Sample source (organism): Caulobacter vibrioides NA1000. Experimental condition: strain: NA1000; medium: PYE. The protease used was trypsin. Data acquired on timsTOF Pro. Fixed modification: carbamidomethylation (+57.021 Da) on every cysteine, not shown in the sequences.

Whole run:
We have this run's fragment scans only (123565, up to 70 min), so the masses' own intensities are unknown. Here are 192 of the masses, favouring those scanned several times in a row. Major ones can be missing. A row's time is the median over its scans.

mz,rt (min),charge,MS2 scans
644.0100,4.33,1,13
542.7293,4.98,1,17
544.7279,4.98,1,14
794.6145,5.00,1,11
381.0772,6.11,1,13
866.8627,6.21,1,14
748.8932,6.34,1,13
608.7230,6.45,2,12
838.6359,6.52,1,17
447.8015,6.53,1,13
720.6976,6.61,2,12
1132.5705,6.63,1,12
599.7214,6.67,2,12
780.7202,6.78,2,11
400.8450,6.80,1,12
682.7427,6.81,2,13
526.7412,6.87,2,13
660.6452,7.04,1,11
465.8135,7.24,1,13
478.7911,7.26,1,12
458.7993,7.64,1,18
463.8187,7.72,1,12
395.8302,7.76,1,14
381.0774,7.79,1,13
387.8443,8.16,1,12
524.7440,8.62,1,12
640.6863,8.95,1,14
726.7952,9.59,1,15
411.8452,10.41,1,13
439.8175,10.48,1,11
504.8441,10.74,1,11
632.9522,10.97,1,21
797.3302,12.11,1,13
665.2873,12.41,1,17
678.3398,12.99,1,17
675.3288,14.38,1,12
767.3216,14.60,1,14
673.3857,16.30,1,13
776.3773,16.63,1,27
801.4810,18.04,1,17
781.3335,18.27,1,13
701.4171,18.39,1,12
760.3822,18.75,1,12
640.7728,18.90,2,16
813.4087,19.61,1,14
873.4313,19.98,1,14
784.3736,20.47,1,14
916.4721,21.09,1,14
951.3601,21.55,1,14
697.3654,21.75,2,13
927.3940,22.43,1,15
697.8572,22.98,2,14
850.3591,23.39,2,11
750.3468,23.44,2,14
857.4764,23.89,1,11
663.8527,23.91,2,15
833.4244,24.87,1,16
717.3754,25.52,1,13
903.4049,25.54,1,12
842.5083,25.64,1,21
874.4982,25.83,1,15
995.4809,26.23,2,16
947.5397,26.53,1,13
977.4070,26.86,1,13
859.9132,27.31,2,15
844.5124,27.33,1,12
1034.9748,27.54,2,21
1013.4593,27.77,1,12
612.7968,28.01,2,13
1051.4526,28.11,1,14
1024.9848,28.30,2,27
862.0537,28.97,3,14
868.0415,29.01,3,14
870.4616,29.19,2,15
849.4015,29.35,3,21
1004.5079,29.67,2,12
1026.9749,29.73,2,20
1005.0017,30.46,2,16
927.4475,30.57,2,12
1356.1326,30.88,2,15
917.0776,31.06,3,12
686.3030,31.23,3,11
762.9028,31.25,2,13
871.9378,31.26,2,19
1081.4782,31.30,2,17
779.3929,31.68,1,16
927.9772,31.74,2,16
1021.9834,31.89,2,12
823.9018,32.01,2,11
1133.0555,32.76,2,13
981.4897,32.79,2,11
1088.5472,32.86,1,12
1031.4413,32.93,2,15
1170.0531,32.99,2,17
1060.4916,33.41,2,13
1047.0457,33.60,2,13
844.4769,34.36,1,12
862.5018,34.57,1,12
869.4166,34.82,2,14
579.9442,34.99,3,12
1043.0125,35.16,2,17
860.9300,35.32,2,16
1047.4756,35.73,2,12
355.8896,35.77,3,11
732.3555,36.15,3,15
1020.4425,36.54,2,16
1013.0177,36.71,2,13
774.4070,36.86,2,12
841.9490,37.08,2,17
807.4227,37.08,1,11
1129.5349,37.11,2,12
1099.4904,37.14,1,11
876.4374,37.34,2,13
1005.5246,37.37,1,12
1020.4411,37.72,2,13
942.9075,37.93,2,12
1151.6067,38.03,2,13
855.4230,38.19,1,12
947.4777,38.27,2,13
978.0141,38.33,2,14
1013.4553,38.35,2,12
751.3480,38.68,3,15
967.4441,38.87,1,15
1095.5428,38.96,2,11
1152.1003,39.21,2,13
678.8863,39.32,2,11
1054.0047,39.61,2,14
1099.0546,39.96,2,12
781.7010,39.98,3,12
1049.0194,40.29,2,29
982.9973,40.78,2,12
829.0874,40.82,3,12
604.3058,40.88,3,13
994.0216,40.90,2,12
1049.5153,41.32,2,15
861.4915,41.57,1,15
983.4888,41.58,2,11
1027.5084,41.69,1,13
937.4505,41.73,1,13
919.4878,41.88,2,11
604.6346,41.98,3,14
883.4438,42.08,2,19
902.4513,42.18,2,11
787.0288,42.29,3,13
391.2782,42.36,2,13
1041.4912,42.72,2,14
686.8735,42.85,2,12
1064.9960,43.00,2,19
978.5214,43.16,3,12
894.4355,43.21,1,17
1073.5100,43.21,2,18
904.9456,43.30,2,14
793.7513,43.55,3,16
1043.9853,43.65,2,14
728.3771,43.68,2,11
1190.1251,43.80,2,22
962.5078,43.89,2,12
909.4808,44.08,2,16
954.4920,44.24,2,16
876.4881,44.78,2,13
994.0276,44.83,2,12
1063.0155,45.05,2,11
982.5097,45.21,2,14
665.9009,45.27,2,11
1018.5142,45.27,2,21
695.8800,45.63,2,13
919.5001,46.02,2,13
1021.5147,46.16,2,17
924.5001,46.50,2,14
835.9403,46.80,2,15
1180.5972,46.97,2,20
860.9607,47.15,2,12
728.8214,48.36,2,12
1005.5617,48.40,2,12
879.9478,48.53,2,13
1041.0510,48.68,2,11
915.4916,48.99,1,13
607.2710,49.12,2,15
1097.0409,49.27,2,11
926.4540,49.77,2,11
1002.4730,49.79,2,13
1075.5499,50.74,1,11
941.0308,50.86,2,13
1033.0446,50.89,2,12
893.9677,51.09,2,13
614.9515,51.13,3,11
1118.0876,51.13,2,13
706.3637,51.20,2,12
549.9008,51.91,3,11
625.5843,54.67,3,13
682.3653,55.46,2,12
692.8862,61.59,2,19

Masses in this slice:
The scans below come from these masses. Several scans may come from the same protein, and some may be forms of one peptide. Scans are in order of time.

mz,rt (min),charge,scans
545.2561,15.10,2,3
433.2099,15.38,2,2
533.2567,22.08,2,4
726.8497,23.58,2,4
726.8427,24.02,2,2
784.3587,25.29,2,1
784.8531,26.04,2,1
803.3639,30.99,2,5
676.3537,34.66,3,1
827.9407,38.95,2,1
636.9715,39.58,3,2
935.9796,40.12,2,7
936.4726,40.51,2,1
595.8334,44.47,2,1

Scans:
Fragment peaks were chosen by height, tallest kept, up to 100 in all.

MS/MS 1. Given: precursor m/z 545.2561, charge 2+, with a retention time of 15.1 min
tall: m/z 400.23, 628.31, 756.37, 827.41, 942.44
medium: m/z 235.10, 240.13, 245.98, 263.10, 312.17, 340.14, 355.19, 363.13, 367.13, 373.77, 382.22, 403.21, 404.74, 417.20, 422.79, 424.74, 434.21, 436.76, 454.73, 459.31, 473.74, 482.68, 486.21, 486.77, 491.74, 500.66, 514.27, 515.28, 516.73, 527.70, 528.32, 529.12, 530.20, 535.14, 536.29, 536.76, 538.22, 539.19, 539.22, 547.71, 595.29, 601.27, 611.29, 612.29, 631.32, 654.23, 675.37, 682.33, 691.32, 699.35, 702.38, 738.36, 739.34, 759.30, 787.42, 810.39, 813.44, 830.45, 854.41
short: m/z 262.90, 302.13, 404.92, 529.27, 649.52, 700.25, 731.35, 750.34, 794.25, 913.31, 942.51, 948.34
Sequence: FDAGANNPQR (prob. 99%)
Annotated peaks: 400.23 = y3 | 514.27 = y4 | 628.31 = y5 | 699.35 = y6 | 756.37 = y7 | 827.41 = y8 | 942.44 = y9 | 263.10 = b2 | 382.22 = y3-H2O | 611.29 = y5-NH3 | 682.33 = y6-NH3 | 739.34 = y7-NH3 | 810.39 = y8-NH3 | 235.10 = a2

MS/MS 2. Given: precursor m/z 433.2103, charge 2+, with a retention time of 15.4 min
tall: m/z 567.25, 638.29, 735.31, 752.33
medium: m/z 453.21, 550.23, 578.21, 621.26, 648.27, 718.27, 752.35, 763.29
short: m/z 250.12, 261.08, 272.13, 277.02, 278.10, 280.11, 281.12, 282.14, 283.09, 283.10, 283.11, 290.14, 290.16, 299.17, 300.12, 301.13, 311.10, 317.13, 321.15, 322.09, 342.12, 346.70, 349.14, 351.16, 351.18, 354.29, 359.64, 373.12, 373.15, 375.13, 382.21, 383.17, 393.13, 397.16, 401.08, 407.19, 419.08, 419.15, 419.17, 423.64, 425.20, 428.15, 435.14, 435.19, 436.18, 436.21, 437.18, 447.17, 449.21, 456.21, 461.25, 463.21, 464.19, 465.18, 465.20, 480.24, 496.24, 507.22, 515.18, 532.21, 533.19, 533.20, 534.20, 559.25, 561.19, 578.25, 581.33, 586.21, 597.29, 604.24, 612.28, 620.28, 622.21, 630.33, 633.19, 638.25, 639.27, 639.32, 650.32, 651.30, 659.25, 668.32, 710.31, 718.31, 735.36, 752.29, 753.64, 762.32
Sequence: LNANYDR (prob. 99%)
Annotated peaks: 290.14 = y2 | 453.21 = y3 | 567.25 = y4 | 638.29 = y5 | 752.33 = y6 | 299.17 = b3 | 435.19 = y3-H2O | 436.18 = y3-NH3 | 550.23 = y4-NH3 | 620.28 = y5-H2O | 621.26 = y5-NH3 | 735.31 = y6-NH3 | 282.14 = b3-NH3 | 559.25 = b5-NH3

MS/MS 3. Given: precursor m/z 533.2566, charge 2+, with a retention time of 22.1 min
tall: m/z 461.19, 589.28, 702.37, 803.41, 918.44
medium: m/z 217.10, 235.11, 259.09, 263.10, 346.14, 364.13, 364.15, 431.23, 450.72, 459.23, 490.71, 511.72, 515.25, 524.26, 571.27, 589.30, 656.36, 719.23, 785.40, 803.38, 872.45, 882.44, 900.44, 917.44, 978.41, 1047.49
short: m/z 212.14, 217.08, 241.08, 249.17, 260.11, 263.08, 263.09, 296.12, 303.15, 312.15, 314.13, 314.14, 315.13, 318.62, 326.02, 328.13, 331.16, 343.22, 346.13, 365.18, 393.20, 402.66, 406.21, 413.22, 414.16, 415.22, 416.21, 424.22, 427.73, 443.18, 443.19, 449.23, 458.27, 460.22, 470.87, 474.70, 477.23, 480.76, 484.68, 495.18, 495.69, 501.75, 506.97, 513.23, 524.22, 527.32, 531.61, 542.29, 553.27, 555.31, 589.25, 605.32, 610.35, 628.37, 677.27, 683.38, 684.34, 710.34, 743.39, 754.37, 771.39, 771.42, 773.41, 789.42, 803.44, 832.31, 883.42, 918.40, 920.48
Sequence: FDTIKPSEE (prob. 99%)
Annotated peaks: 364.13 = y3 | 461.19 = y4 | 589.28 = y5 | 702.37 = y6 | 803.41 = y7 | 263.10 = b2 | 364.15 = b3 | 477.23 = b4 | 605.32 = b5 | 789.42 = b7 | 918.44 = b8 | 259.09 = y2-H2O | 346.13 = y3-H2O | 443.18 = y4-H2O | 571.27 = y5-H2O | 785.40 = y7-H2O | 393.20 = y7-H2O^2 | 346.14 = b3-H2O | 459.23 = b4-H2O | 771.39 = b7-H2O | 900.44 = b8-H2O | 450.72 = b8-H2O^2 | 235.11 = a2

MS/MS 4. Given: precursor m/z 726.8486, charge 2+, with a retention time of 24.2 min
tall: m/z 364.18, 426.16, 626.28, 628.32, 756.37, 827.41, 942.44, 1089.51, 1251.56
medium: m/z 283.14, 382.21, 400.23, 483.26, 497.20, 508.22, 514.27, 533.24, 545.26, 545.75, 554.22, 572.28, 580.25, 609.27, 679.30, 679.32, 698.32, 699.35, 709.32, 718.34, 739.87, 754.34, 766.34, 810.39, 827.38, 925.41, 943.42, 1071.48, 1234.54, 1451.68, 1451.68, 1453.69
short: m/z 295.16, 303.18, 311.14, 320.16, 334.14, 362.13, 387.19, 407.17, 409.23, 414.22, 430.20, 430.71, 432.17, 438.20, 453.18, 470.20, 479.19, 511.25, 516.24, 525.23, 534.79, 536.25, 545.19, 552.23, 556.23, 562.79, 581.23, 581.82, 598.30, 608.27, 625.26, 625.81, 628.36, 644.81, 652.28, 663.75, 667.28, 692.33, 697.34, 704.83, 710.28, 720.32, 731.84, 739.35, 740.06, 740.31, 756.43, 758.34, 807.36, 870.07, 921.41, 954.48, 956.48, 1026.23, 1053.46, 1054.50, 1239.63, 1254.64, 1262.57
Against scan 1, this peptide measures about 363.19 Da heavier. Recurring here: that scan's y3, y4, y5, y6, y7, y8 and y9. Shifted by that mass: that scan's b2 to 626.28 (b5 here).
Sequence: TVYFDAGANNPQR (prob. 99%)
Annotated peaks: 303.18 = y2 | 400.23 = y3 | 514.27 = y4 | 628.32 = y5 | 699.35 = y6 | 756.37 = y7 | 827.41 = y8 | 942.44 = y9 | 1089.51 = y10 | 545.26 = y10^2 | 364.18 = b3 | 511.25 = b4 | 626.28 = b5 | 754.34 = b7 | 1053.46 = b10 | 739.35 = y7-NH3 | 810.39 = y8-NH3 | 925.41 = y9-NH3 | 1071.48 = y10-H2O | 536.25 = y10-H2O^2 | 1234.54 = y11-H2O | 608.27 = b5-H2O | 679.32 = b6-H2O | 807.36 = b8-H2O | 921.41 = b9-H2O | 483.26 = a4 | 718.34 = precursor-NH3^2 | 283.14 = YF-CO internal | 311.14 = YF internal | 426.16 = YFD internal | 525.23 = VYFD internal

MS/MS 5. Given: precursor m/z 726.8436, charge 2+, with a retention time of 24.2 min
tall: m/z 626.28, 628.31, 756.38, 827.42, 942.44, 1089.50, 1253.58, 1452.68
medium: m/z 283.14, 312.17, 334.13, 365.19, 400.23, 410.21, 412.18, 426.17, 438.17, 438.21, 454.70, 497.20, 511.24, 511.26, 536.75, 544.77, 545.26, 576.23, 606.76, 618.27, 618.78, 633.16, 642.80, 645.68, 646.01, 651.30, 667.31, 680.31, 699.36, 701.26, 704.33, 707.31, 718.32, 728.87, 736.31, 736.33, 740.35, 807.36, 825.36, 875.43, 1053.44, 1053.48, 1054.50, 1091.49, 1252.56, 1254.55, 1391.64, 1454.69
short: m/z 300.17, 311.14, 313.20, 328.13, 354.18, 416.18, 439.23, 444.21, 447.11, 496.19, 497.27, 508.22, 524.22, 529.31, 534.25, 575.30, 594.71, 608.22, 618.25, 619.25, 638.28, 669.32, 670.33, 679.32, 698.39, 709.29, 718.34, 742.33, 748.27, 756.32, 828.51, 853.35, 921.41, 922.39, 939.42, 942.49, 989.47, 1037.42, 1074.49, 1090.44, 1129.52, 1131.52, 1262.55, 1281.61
Same precursor as scan 4 and at about the same time. The peaks in common include scan 4's y3, y5, y6, y7, y8, y9, y10 and y10^2.
Sequence: TVYFDAGANNPQR (prob. 99%)
Annotated peaks: 400.23 = y3 | 628.31 = y5 | 699.36 = y6 | 756.38 = y7 | 827.42 = y8 | 942.44 = y9 | 1089.50 = y10 | 545.26 = y10^2 | 1252.56 = y11 | 511.26 = b4 | 626.28 = b5 | 939.42 = b9 | 1053.48 = b10 | 536.75 = y10-NH3^2 | 618.27 = y11-NH3^2 | 667.31 = y12-H2O^2 | 736.33 = b7-H2O | 807.36 = b8-H2O | 921.41 = b9-H2O | 922.39 = b9-NH3 | 718.34 = precursor-NH3^2 | 311.14 = YF internal | 410.21 = VYF internal | 426.17 = YFD internal | 497.20 = YFDA internal

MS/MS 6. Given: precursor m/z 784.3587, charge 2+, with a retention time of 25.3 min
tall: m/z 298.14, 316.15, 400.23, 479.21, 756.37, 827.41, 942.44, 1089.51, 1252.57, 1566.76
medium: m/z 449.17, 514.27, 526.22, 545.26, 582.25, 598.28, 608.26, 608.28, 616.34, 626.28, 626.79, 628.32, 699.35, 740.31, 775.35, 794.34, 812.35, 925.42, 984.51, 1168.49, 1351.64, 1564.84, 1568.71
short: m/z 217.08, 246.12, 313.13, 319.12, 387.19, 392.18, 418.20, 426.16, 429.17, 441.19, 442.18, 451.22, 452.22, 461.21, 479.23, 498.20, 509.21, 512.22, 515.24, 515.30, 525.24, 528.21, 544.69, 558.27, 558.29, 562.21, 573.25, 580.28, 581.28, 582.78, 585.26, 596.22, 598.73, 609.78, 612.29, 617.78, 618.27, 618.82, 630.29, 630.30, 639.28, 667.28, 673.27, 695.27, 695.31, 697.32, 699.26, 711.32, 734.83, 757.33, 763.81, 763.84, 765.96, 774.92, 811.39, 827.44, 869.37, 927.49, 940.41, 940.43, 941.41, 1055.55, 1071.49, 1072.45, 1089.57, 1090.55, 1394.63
Compared with scan 4, the neutral mass is about 115.02 Da heavier. The peaks in common include that scan's y4, y5, y6, y7, y8, y9, y10 and y10^2. Moved by the same mass: scan 4's b3 to 479.21 (b4 here), b4 to 626.28 (b5 here), b7 to 869.37 (b8 here), b10 to 1168.49 (b11 here).
Sequence: DTVYFDAGANNPQR (prob. 99%)
Annotated peaks: 400.23 = y3 | 514.27 = y4 | 628.32 = y5 | 699.35 = y6 | 756.37 = y7 | 827.41 = y8 | 942.44 = y9 | 1089.51 = y10 | 545.26 = y10^2 | 1252.57 = y11 | 626.79 = y11^2 | 1351.64 = y12 | 217.08 = b2 | 316.15 = b3 | 479.21 = b4 | 626.28 = b5 | 812.35 = b7 | 869.37 = b8 | 940.41 = b9 | 1168.49 = b11 | 925.42 = y9-NH3 | 1071.49 = y10-H2O | 617.78 = y11-H2O^2 | 618.27 = y11-NH3^2 | 298.14 = b3-H2O | 461.21 = b4-H2O | 608.28 = b5-H2O | 794.34 = b7-H2O | 451.22 = a4 | 598.28 = a5 | 775.35 = precursor-H2O^2 | 426.16 = YFD internal | 525.24 = VYFD internal

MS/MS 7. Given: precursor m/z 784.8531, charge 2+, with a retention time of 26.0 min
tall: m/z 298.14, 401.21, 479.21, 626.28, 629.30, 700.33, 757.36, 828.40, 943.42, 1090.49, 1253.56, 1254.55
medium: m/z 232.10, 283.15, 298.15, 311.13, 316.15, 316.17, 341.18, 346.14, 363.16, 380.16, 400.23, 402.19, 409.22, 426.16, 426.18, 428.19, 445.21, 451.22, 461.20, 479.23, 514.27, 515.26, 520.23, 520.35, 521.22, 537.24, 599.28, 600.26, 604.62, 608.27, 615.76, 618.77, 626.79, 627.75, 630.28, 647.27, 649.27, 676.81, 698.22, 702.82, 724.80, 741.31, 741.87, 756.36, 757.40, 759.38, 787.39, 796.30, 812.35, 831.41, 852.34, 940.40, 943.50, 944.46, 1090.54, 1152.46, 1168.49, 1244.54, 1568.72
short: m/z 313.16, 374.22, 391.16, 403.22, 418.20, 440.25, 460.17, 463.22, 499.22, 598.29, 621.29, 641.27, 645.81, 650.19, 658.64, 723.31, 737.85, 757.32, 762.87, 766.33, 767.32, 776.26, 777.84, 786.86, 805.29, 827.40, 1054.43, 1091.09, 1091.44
Against scan 6, this peptide measures about 0.99 Da heavier. Recurring here: that scan's b3, b4, b5, b7, b9 and b11. Shifted by that mass: scan 6's y3 to 401.21, y4 to 515.26, y5 to 629.30, y6 to 700.33, y7 to 757.36.
Sequence: DTVYFDAGANNPQ[+0.9840]R (prob. 95%)
Annotated peaks: 401.21 = y3 | 515.26 = y4 | 629.30 = y5 | 700.33 = y6 | 757.36 = y7 | 828.40 = y8 | 943.42 = y9 | 1090.49 = y10 | 1253.56 = y11 | 676.81 = y12^2 | 316.15 = b3 | 479.21 = b4 | 626.28 = b5 | 741.31 = b6 | 812.35 = b7 | 940.40 = b9 | 1168.49 = b11 | 463.22 = y9-H2O^2 | 537.24 = y10-NH3^2 | 618.77 = y11-NH3^2 | 298.14 = b3-H2O | 461.20 = b4-H2O | 608.27 = b5-H2O | 723.31 = b6-H2O | 451.22 = a4 | 426.16 = YFD internal | 1254.55 = y11 M+1

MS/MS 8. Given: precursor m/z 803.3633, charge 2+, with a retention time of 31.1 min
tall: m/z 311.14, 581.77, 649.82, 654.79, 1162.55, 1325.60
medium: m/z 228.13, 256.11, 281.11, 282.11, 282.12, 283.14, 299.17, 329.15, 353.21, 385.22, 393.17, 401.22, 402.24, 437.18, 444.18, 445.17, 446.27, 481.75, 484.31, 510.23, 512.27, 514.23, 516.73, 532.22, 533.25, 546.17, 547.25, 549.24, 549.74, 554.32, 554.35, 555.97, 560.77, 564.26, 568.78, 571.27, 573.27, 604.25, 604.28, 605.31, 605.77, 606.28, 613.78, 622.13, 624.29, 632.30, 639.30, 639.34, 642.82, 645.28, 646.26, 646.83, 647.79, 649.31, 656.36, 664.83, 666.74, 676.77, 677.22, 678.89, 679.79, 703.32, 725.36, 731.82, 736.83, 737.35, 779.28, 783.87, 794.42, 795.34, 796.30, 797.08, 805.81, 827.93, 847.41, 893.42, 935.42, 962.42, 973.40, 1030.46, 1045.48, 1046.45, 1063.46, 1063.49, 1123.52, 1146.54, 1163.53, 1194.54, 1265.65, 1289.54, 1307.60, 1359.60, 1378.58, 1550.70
Compared with scan 2, the neutral mass is about 740.31 Da heavier. Shared peaks include that scan's b3. Moved by the same mass: scan 2's y2 to 1030.46 (y8 here), y5 to 1378.58 (y11 here).
Sequence: LNANYDRDTVYFD (prob. 99%)
Annotated peaks: 444.18 = y3 | 1030.46 = y8 | 1378.58 = y11 | 228.13 = b2 | 299.17 = b3 | 847.41 = b7 | 962.42 = b8 | 1063.49 = b9 | 1162.55 = b10 | 581.77 = b10^2 | 1325.60 = b11 | 736.83 = b12^2 | 1289.54 = y10-H2O | 645.28 = y10-H2O^2 | 1045.48 = b9-H2O | 1046.45 = b9-NH3 | 573.27 = b10-NH3^2 | 1307.60 = b11-H2O | 654.79 = b11-NH3^2 | 549.24 = NYDR internal

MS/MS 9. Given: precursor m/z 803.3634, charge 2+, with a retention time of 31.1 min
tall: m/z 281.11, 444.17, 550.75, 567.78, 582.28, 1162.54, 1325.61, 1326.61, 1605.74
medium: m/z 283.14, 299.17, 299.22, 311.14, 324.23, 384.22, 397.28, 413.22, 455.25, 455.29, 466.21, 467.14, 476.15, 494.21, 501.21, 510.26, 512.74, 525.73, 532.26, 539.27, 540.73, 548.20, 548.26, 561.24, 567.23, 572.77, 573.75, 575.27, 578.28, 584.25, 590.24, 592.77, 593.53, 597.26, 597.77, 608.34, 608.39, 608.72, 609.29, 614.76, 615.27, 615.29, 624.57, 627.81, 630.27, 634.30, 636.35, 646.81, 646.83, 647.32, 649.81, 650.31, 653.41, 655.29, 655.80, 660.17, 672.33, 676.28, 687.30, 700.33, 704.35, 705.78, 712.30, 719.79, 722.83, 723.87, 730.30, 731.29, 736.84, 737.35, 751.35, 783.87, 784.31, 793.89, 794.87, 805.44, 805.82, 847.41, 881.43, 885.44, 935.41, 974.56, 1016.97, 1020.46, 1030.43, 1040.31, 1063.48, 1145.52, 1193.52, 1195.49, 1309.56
The same precursor as scan 8 and at about the same time. The peaks in common include that scan's b3, b7, b9, b10, b11, b12^2 and y3.
Sequence: LNANYDRDTVYFD (prob. 99%)
Annotated peaks: 281.11 = y2 | 444.17 = y3 | 1030.43 = y8 | 1193.52 = y9 | 597.26 = y9^2 | 299.17 = b3 | 413.22 = b4 | 847.41 = b7 | 1063.48 = b9 | 1162.54 = b10 | 1325.61 = b11 | 736.84 = b12^2 | 1145.52 = b10-NH3 | 572.77 = b10-H2O^2 | 597.77 = y9^2 M+1 | 737.35 = b12^2 M+1 | 1326.61 = b11 M+1

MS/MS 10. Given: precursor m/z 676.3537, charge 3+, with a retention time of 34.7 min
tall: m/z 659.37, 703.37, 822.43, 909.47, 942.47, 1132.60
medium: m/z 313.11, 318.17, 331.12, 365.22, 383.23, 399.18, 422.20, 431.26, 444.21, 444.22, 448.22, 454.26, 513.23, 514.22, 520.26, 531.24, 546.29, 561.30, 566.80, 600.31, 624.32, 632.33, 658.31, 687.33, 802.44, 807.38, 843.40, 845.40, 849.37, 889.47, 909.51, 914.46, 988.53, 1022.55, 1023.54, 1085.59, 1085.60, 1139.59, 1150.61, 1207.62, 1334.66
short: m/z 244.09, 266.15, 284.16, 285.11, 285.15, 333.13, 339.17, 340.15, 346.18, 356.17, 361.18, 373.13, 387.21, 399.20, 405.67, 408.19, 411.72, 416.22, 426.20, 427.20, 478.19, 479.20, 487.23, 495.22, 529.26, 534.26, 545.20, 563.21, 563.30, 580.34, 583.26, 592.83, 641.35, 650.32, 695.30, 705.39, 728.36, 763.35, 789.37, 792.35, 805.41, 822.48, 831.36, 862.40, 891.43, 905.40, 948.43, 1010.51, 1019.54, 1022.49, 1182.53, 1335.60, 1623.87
Sequence: RSENLQDVPVSVAAISGER (prob. 99%)
Annotated peaks: 361.18 = y3 | 448.22 = y4 | 561.30 = y5 | 632.33 = y6 | 703.37 = y7 | 802.44 = y8 | 889.47 = y9 | 988.53 = y10 | 1085.60 = y11 | 592.83 = y12^2 | 624.32 = y18^3 | 487.23 = b4 | 600.31 = b5 | 728.36 = b6 | 843.40 = b7 | 422.20 = b7^2 | 942.47 = b8 | 520.26 = b9^2 | 641.35 = y13-H2O^2 | 356.17 = b6-NH3^2 | 1022.49 = b9-NH3 | 1207.62 = b11-H2O | 266.15 = PVS-H2O internal | 284.16 = PVS internal | 383.23 = VPVS internal | 444.21 = SENL internal

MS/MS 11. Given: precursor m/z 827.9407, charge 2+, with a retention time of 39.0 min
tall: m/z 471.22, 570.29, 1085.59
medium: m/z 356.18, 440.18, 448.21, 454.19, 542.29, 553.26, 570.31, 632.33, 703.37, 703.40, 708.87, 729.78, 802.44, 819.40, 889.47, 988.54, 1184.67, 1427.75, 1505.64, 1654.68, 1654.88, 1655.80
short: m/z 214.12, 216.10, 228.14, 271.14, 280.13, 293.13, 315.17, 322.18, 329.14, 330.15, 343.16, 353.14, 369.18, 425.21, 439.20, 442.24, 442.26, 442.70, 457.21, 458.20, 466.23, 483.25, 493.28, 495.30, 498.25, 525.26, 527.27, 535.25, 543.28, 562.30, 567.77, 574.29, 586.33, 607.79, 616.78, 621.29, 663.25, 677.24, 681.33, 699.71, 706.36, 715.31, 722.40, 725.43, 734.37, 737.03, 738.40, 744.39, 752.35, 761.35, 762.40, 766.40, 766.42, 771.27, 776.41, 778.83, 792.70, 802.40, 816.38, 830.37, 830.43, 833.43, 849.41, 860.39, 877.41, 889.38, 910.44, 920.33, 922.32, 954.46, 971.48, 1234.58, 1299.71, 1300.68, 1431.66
Against scan 10, the neutral mass is about 372.17 Da lighter. The peaks in common include scan 10's y4, y6, y7, y8, y9, y10 and y11. Moved by the same mass: that scan's b7 to 471.22 (b4 here), b8 to 570.29 (b5 here).
Sequence: NLQDVPVSVAAISGER (prob. 99%)
Annotated peaks: 448.21 = y4 | 632.33 = y6 | 703.37 = y7 | 802.44 = y8 | 889.47 = y9 | 988.54 = y10 | 1085.59 = y11 | 1184.67 = y12 | 1427.75 = y14 | 471.22 = b4 | 570.29 = b5 | 543.28 = y5-H2O | 762.40 = y15-NH3^2 | 454.19 = b4-NH3 | 553.26 = b5-NH3 | 542.29 = a5 | 1654.88 = precursor | 343.16 = QDV internal

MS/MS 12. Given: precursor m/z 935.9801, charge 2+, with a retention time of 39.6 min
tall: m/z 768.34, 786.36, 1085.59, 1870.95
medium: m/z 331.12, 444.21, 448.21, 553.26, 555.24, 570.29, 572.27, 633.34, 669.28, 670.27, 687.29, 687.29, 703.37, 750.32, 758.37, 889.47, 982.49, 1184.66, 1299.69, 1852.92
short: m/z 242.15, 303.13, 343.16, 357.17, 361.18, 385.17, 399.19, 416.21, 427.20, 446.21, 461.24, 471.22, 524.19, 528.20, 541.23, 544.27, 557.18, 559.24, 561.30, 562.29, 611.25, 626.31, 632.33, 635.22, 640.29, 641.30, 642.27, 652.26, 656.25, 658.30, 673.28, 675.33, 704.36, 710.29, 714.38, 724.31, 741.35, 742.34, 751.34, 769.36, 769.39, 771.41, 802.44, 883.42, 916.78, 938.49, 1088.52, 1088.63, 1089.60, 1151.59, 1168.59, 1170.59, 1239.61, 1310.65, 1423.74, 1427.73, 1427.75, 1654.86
Against scan 10, this peptide measures about 156.09 Da lighter. Shared peaks include that scan's y3, y4, y5, y6, y7, y8, y9 and y11. Moved by the same mass: scan 10's b5 to 444.21 (b4 here), b6 to 572.27 (b5 here), b7 to 687.29 (b6 here), b8 to 786.36 (b7 here).
Sequence: SENLQDVPVSVAAISGER (prob. 99%)
Annotated peaks: 361.18 = y3 | 448.21 = y4 | 561.30 = y5 | 632.33 = y6 | 703.37 = y7 | 802.44 = y8 | 889.47 = y9 | 1085.59 = y11 | 1184.66 = y12 | 1299.69 = y13 | 1427.75 = y14 | 714.38 = y14^2 | 1654.86 = y16 | 331.12 = b3 | 444.21 = b4 | 572.27 = b5 | 687.29 = b6 | 786.36 = b7 | 883.42 = b8 | 982.49 = b9 | 1168.59 = b11 | 1239.61 = b12 | 1310.65 = b13 | 1423.74 = b14 | 544.27 = y5-NH3 | 555.24 = b5-NH3 | 669.28 = b6-H2O | 670.27 = b6-NH3 | 303.13 = a3 | 416.21 = a4 | 758.37 = a7 | 1870.95 = precursor | 357.17 = ENL internal | 471.22 = NLQD internal

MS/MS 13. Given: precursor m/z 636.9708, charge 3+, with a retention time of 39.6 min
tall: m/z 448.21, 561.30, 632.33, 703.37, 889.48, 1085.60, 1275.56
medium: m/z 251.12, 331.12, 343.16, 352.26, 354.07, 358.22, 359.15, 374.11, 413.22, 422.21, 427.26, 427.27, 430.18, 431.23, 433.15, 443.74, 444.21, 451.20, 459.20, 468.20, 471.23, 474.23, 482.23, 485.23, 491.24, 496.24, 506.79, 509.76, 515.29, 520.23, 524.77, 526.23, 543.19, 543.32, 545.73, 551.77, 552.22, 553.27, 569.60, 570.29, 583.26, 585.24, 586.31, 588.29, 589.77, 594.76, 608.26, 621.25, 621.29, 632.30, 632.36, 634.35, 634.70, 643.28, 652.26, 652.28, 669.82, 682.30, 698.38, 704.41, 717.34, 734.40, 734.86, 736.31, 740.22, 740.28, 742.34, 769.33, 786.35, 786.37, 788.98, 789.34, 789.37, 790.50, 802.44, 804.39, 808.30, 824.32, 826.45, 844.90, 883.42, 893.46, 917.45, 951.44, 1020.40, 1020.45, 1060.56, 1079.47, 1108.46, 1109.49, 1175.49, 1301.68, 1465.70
Against scan 12, this peptide measures about 37.94 Da heavier. Shared peaks include scan 12's b4, y4, y5, y6, y7, y8, y9 and y11. Moved by the same mass: scan 12's b7 to 824.32, b9 to 1020.45, y14 to 1465.70.
Sequence: SENLQDVPVSVAAISGER plus a potassium ion in place of a proton (+37.956 Da), site not determined (prob. 90%)
Annotated peaks: 448.21 = y4 | 561.30 = y5 | 632.33 = y6 | 703.37 = y7 | 802.44 = y8 | 889.48 = y9 | 1085.60 = y11 | 1465.70 = y14 | 331.12 = b3 | 444.21 = b4 | 824.32 = b7 | 1020.45 = b9

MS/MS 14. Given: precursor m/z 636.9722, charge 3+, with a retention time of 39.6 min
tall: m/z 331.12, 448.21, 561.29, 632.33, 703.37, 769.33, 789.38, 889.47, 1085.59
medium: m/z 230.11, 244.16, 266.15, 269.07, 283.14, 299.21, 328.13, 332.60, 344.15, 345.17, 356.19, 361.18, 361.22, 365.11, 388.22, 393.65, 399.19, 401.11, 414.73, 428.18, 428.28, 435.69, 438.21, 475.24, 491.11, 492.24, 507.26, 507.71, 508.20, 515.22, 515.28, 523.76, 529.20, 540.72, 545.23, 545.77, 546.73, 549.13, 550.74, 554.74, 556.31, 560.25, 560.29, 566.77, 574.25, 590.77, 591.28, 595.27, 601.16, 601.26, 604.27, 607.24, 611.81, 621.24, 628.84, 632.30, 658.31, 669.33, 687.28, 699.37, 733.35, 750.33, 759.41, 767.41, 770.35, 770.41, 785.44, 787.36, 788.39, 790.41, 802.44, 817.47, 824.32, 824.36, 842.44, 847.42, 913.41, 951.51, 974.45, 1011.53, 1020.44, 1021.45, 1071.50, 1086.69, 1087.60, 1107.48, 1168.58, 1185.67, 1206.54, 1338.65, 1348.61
Same precursor as scan 13 and at about the same time. Shared peaks include that scan's b9, y4, y5, y6, y7, y8, y9 and y11.
Sequence: SENLQDVPVSVAAISGER with a potassium ion in place of a proton (+37.956 Da); the site is not settled (prob. 90%)
Annotated peaks: 361.18 = y3 | 448.21 = y4 | 561.29 = y5 | 632.33 = y6 | 703.37 = y7 | 802.44 = y8 | 889.47 = y9 | 1085.59 = y11 | 669.33 = y13^2 | 733.35 = y14^2 | 331.12 = b3 | 824.32 = b7 | 1020.44 = b9 | 1107.48 = b10 | 1206.54 = b11 | 1348.61 = b13 | 344.15 = y3-NH3 | 1021.45 = b9 M+1

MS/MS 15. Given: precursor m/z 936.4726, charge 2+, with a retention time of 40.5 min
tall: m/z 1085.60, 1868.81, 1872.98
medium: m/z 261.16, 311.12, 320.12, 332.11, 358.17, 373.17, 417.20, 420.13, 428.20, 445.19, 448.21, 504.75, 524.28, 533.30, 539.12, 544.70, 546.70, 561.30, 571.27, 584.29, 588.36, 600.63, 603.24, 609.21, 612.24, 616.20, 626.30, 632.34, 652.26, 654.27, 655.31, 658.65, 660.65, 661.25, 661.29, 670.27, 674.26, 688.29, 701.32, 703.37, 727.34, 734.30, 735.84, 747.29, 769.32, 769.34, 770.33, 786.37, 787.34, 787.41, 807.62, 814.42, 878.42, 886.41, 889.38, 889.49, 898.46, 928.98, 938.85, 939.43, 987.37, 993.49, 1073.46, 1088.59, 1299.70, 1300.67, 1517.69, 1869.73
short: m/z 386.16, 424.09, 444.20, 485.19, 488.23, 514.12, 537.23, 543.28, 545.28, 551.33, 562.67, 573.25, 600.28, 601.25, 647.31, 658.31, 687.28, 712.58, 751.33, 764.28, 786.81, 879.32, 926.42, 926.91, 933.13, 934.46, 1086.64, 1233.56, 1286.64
Against scan 12, this peptide measures about 0.99 Da heavier. Shared peaks include scan 12's y4, y5, y6, y7, y9, y11 and y13. Moved by the same mass: scan 12's b3 to 332.11, b4 to 445.19, b5 to 573.25, b6 to 688.29, b7 to 787.34.
Sequence: SEN[+0.9840]LQDVPVSVAAISGER (prob. 95%)
Annotated peaks: 448.21 = y4 | 561.30 = y5 | 632.34 = y6 | 703.37 = y7 | 889.49 = y9 | 1085.60 = y11 | 1299.70 = y13 | 332.11 = b3 | 445.19 = b4 | 573.25 = b5 | 688.29 = b6 | 787.34 = b7 | 670.27 = b6-H2O | 769.34 = b7-H2O | 770.33 = b7-NH3 | 417.20 = a4

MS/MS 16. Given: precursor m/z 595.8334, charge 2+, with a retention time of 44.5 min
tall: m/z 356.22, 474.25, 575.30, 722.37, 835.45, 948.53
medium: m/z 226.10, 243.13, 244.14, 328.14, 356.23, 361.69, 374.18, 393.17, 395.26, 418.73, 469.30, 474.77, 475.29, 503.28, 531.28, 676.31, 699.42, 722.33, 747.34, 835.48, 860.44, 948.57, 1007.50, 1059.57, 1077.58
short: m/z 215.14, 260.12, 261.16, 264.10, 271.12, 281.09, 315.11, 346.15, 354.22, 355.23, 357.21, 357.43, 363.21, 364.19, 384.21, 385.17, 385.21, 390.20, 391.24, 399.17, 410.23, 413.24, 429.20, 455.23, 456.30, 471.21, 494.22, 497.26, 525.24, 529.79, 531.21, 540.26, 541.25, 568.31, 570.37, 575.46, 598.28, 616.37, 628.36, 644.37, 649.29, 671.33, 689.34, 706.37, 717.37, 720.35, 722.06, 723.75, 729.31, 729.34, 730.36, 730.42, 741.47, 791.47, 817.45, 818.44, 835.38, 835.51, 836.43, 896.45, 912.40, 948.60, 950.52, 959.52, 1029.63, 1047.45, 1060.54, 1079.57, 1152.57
Sequence: LQ[+0.9840]LLFTPTEK (prob. 99%)
Annotated peaks: 474.25 = y4 | 575.30 = y5 | 722.37 = y6 | 361.69 = y6^2 | 835.45 = y7 | 948.53 = y8 | 474.77 = y8^2 | 1077.58 = y9 | 243.13 = b2 | 356.22 = b3 | 469.30 = b4 | 616.37 = b5 | 817.45 = y7-H2O | 1059.57 = y9-H2O | 215.14 = a2 | 503.28 = Q[+0.9840]LLF internal

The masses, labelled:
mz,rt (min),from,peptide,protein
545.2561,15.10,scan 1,FDAGANNPQR,TonB-dependent receptor (A0A0H3C9P0)
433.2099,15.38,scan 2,LNANYDR,TonB-dependent receptor (A0A0H3C9P0)
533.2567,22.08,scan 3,FDTIKPSEE,TonB-dependent receptor (A0A0H3C9P0)
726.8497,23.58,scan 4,TVYFDAGANNPQR,TonB-dependent receptor (A0A0H3C9P0)
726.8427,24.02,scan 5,TVYFDAGANNPQR,TonB-dependent receptor (A0A0H3C9P0)
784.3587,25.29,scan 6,DTVYFDAGANNPQR,TonB-dependent receptor (A0A0H3C9P0)
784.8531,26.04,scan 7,DTVYFDAGANNPQ[+0.9840]R,TonB-dependent receptor (A0A0H3C9P0)
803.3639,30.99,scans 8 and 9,LNANYDRDTVYFD,TonB-dependent receptor (A0A0H3C9P0)
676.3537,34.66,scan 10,RSENLQDVPVSVAAISGER,TonB-dependent receptor (A0A0H3C9P0)
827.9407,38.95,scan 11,NLQDVPVSVAAISGER,TonB-dependent receptor (A0A0H3C9P0)
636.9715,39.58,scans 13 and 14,SENLQDVPVSVAAISGER with a potassium ion in place of a proton (+37.956 Da) (unlocalised),TonB-dependent receptor (A0A0H3C9P0)
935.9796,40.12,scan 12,SENLQDVPVSVAAISGER,TonB-dependent receptor (A0A0H3C9P0)
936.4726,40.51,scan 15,SEN[+0.9840]LQDVPVSVAAISGER,TonB-dependent receptor (A0A0H3C9P0)
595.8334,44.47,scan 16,LQ[+0.9840]LLFTPTEK,TonB-dependent receptor (A0A0H3C9P0)

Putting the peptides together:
- Scans 1, 2, 3, 4, 5, 6, 7, 8, 9, 10, 11, 12, 13, 14, 15 and 16: 10 peptides of TonB-dependent receptor (CCNA_02048, A0A0H3C9P0). These scans cover residues 48-66, 165-173, 239-248 and 279-299 of its 726 residues.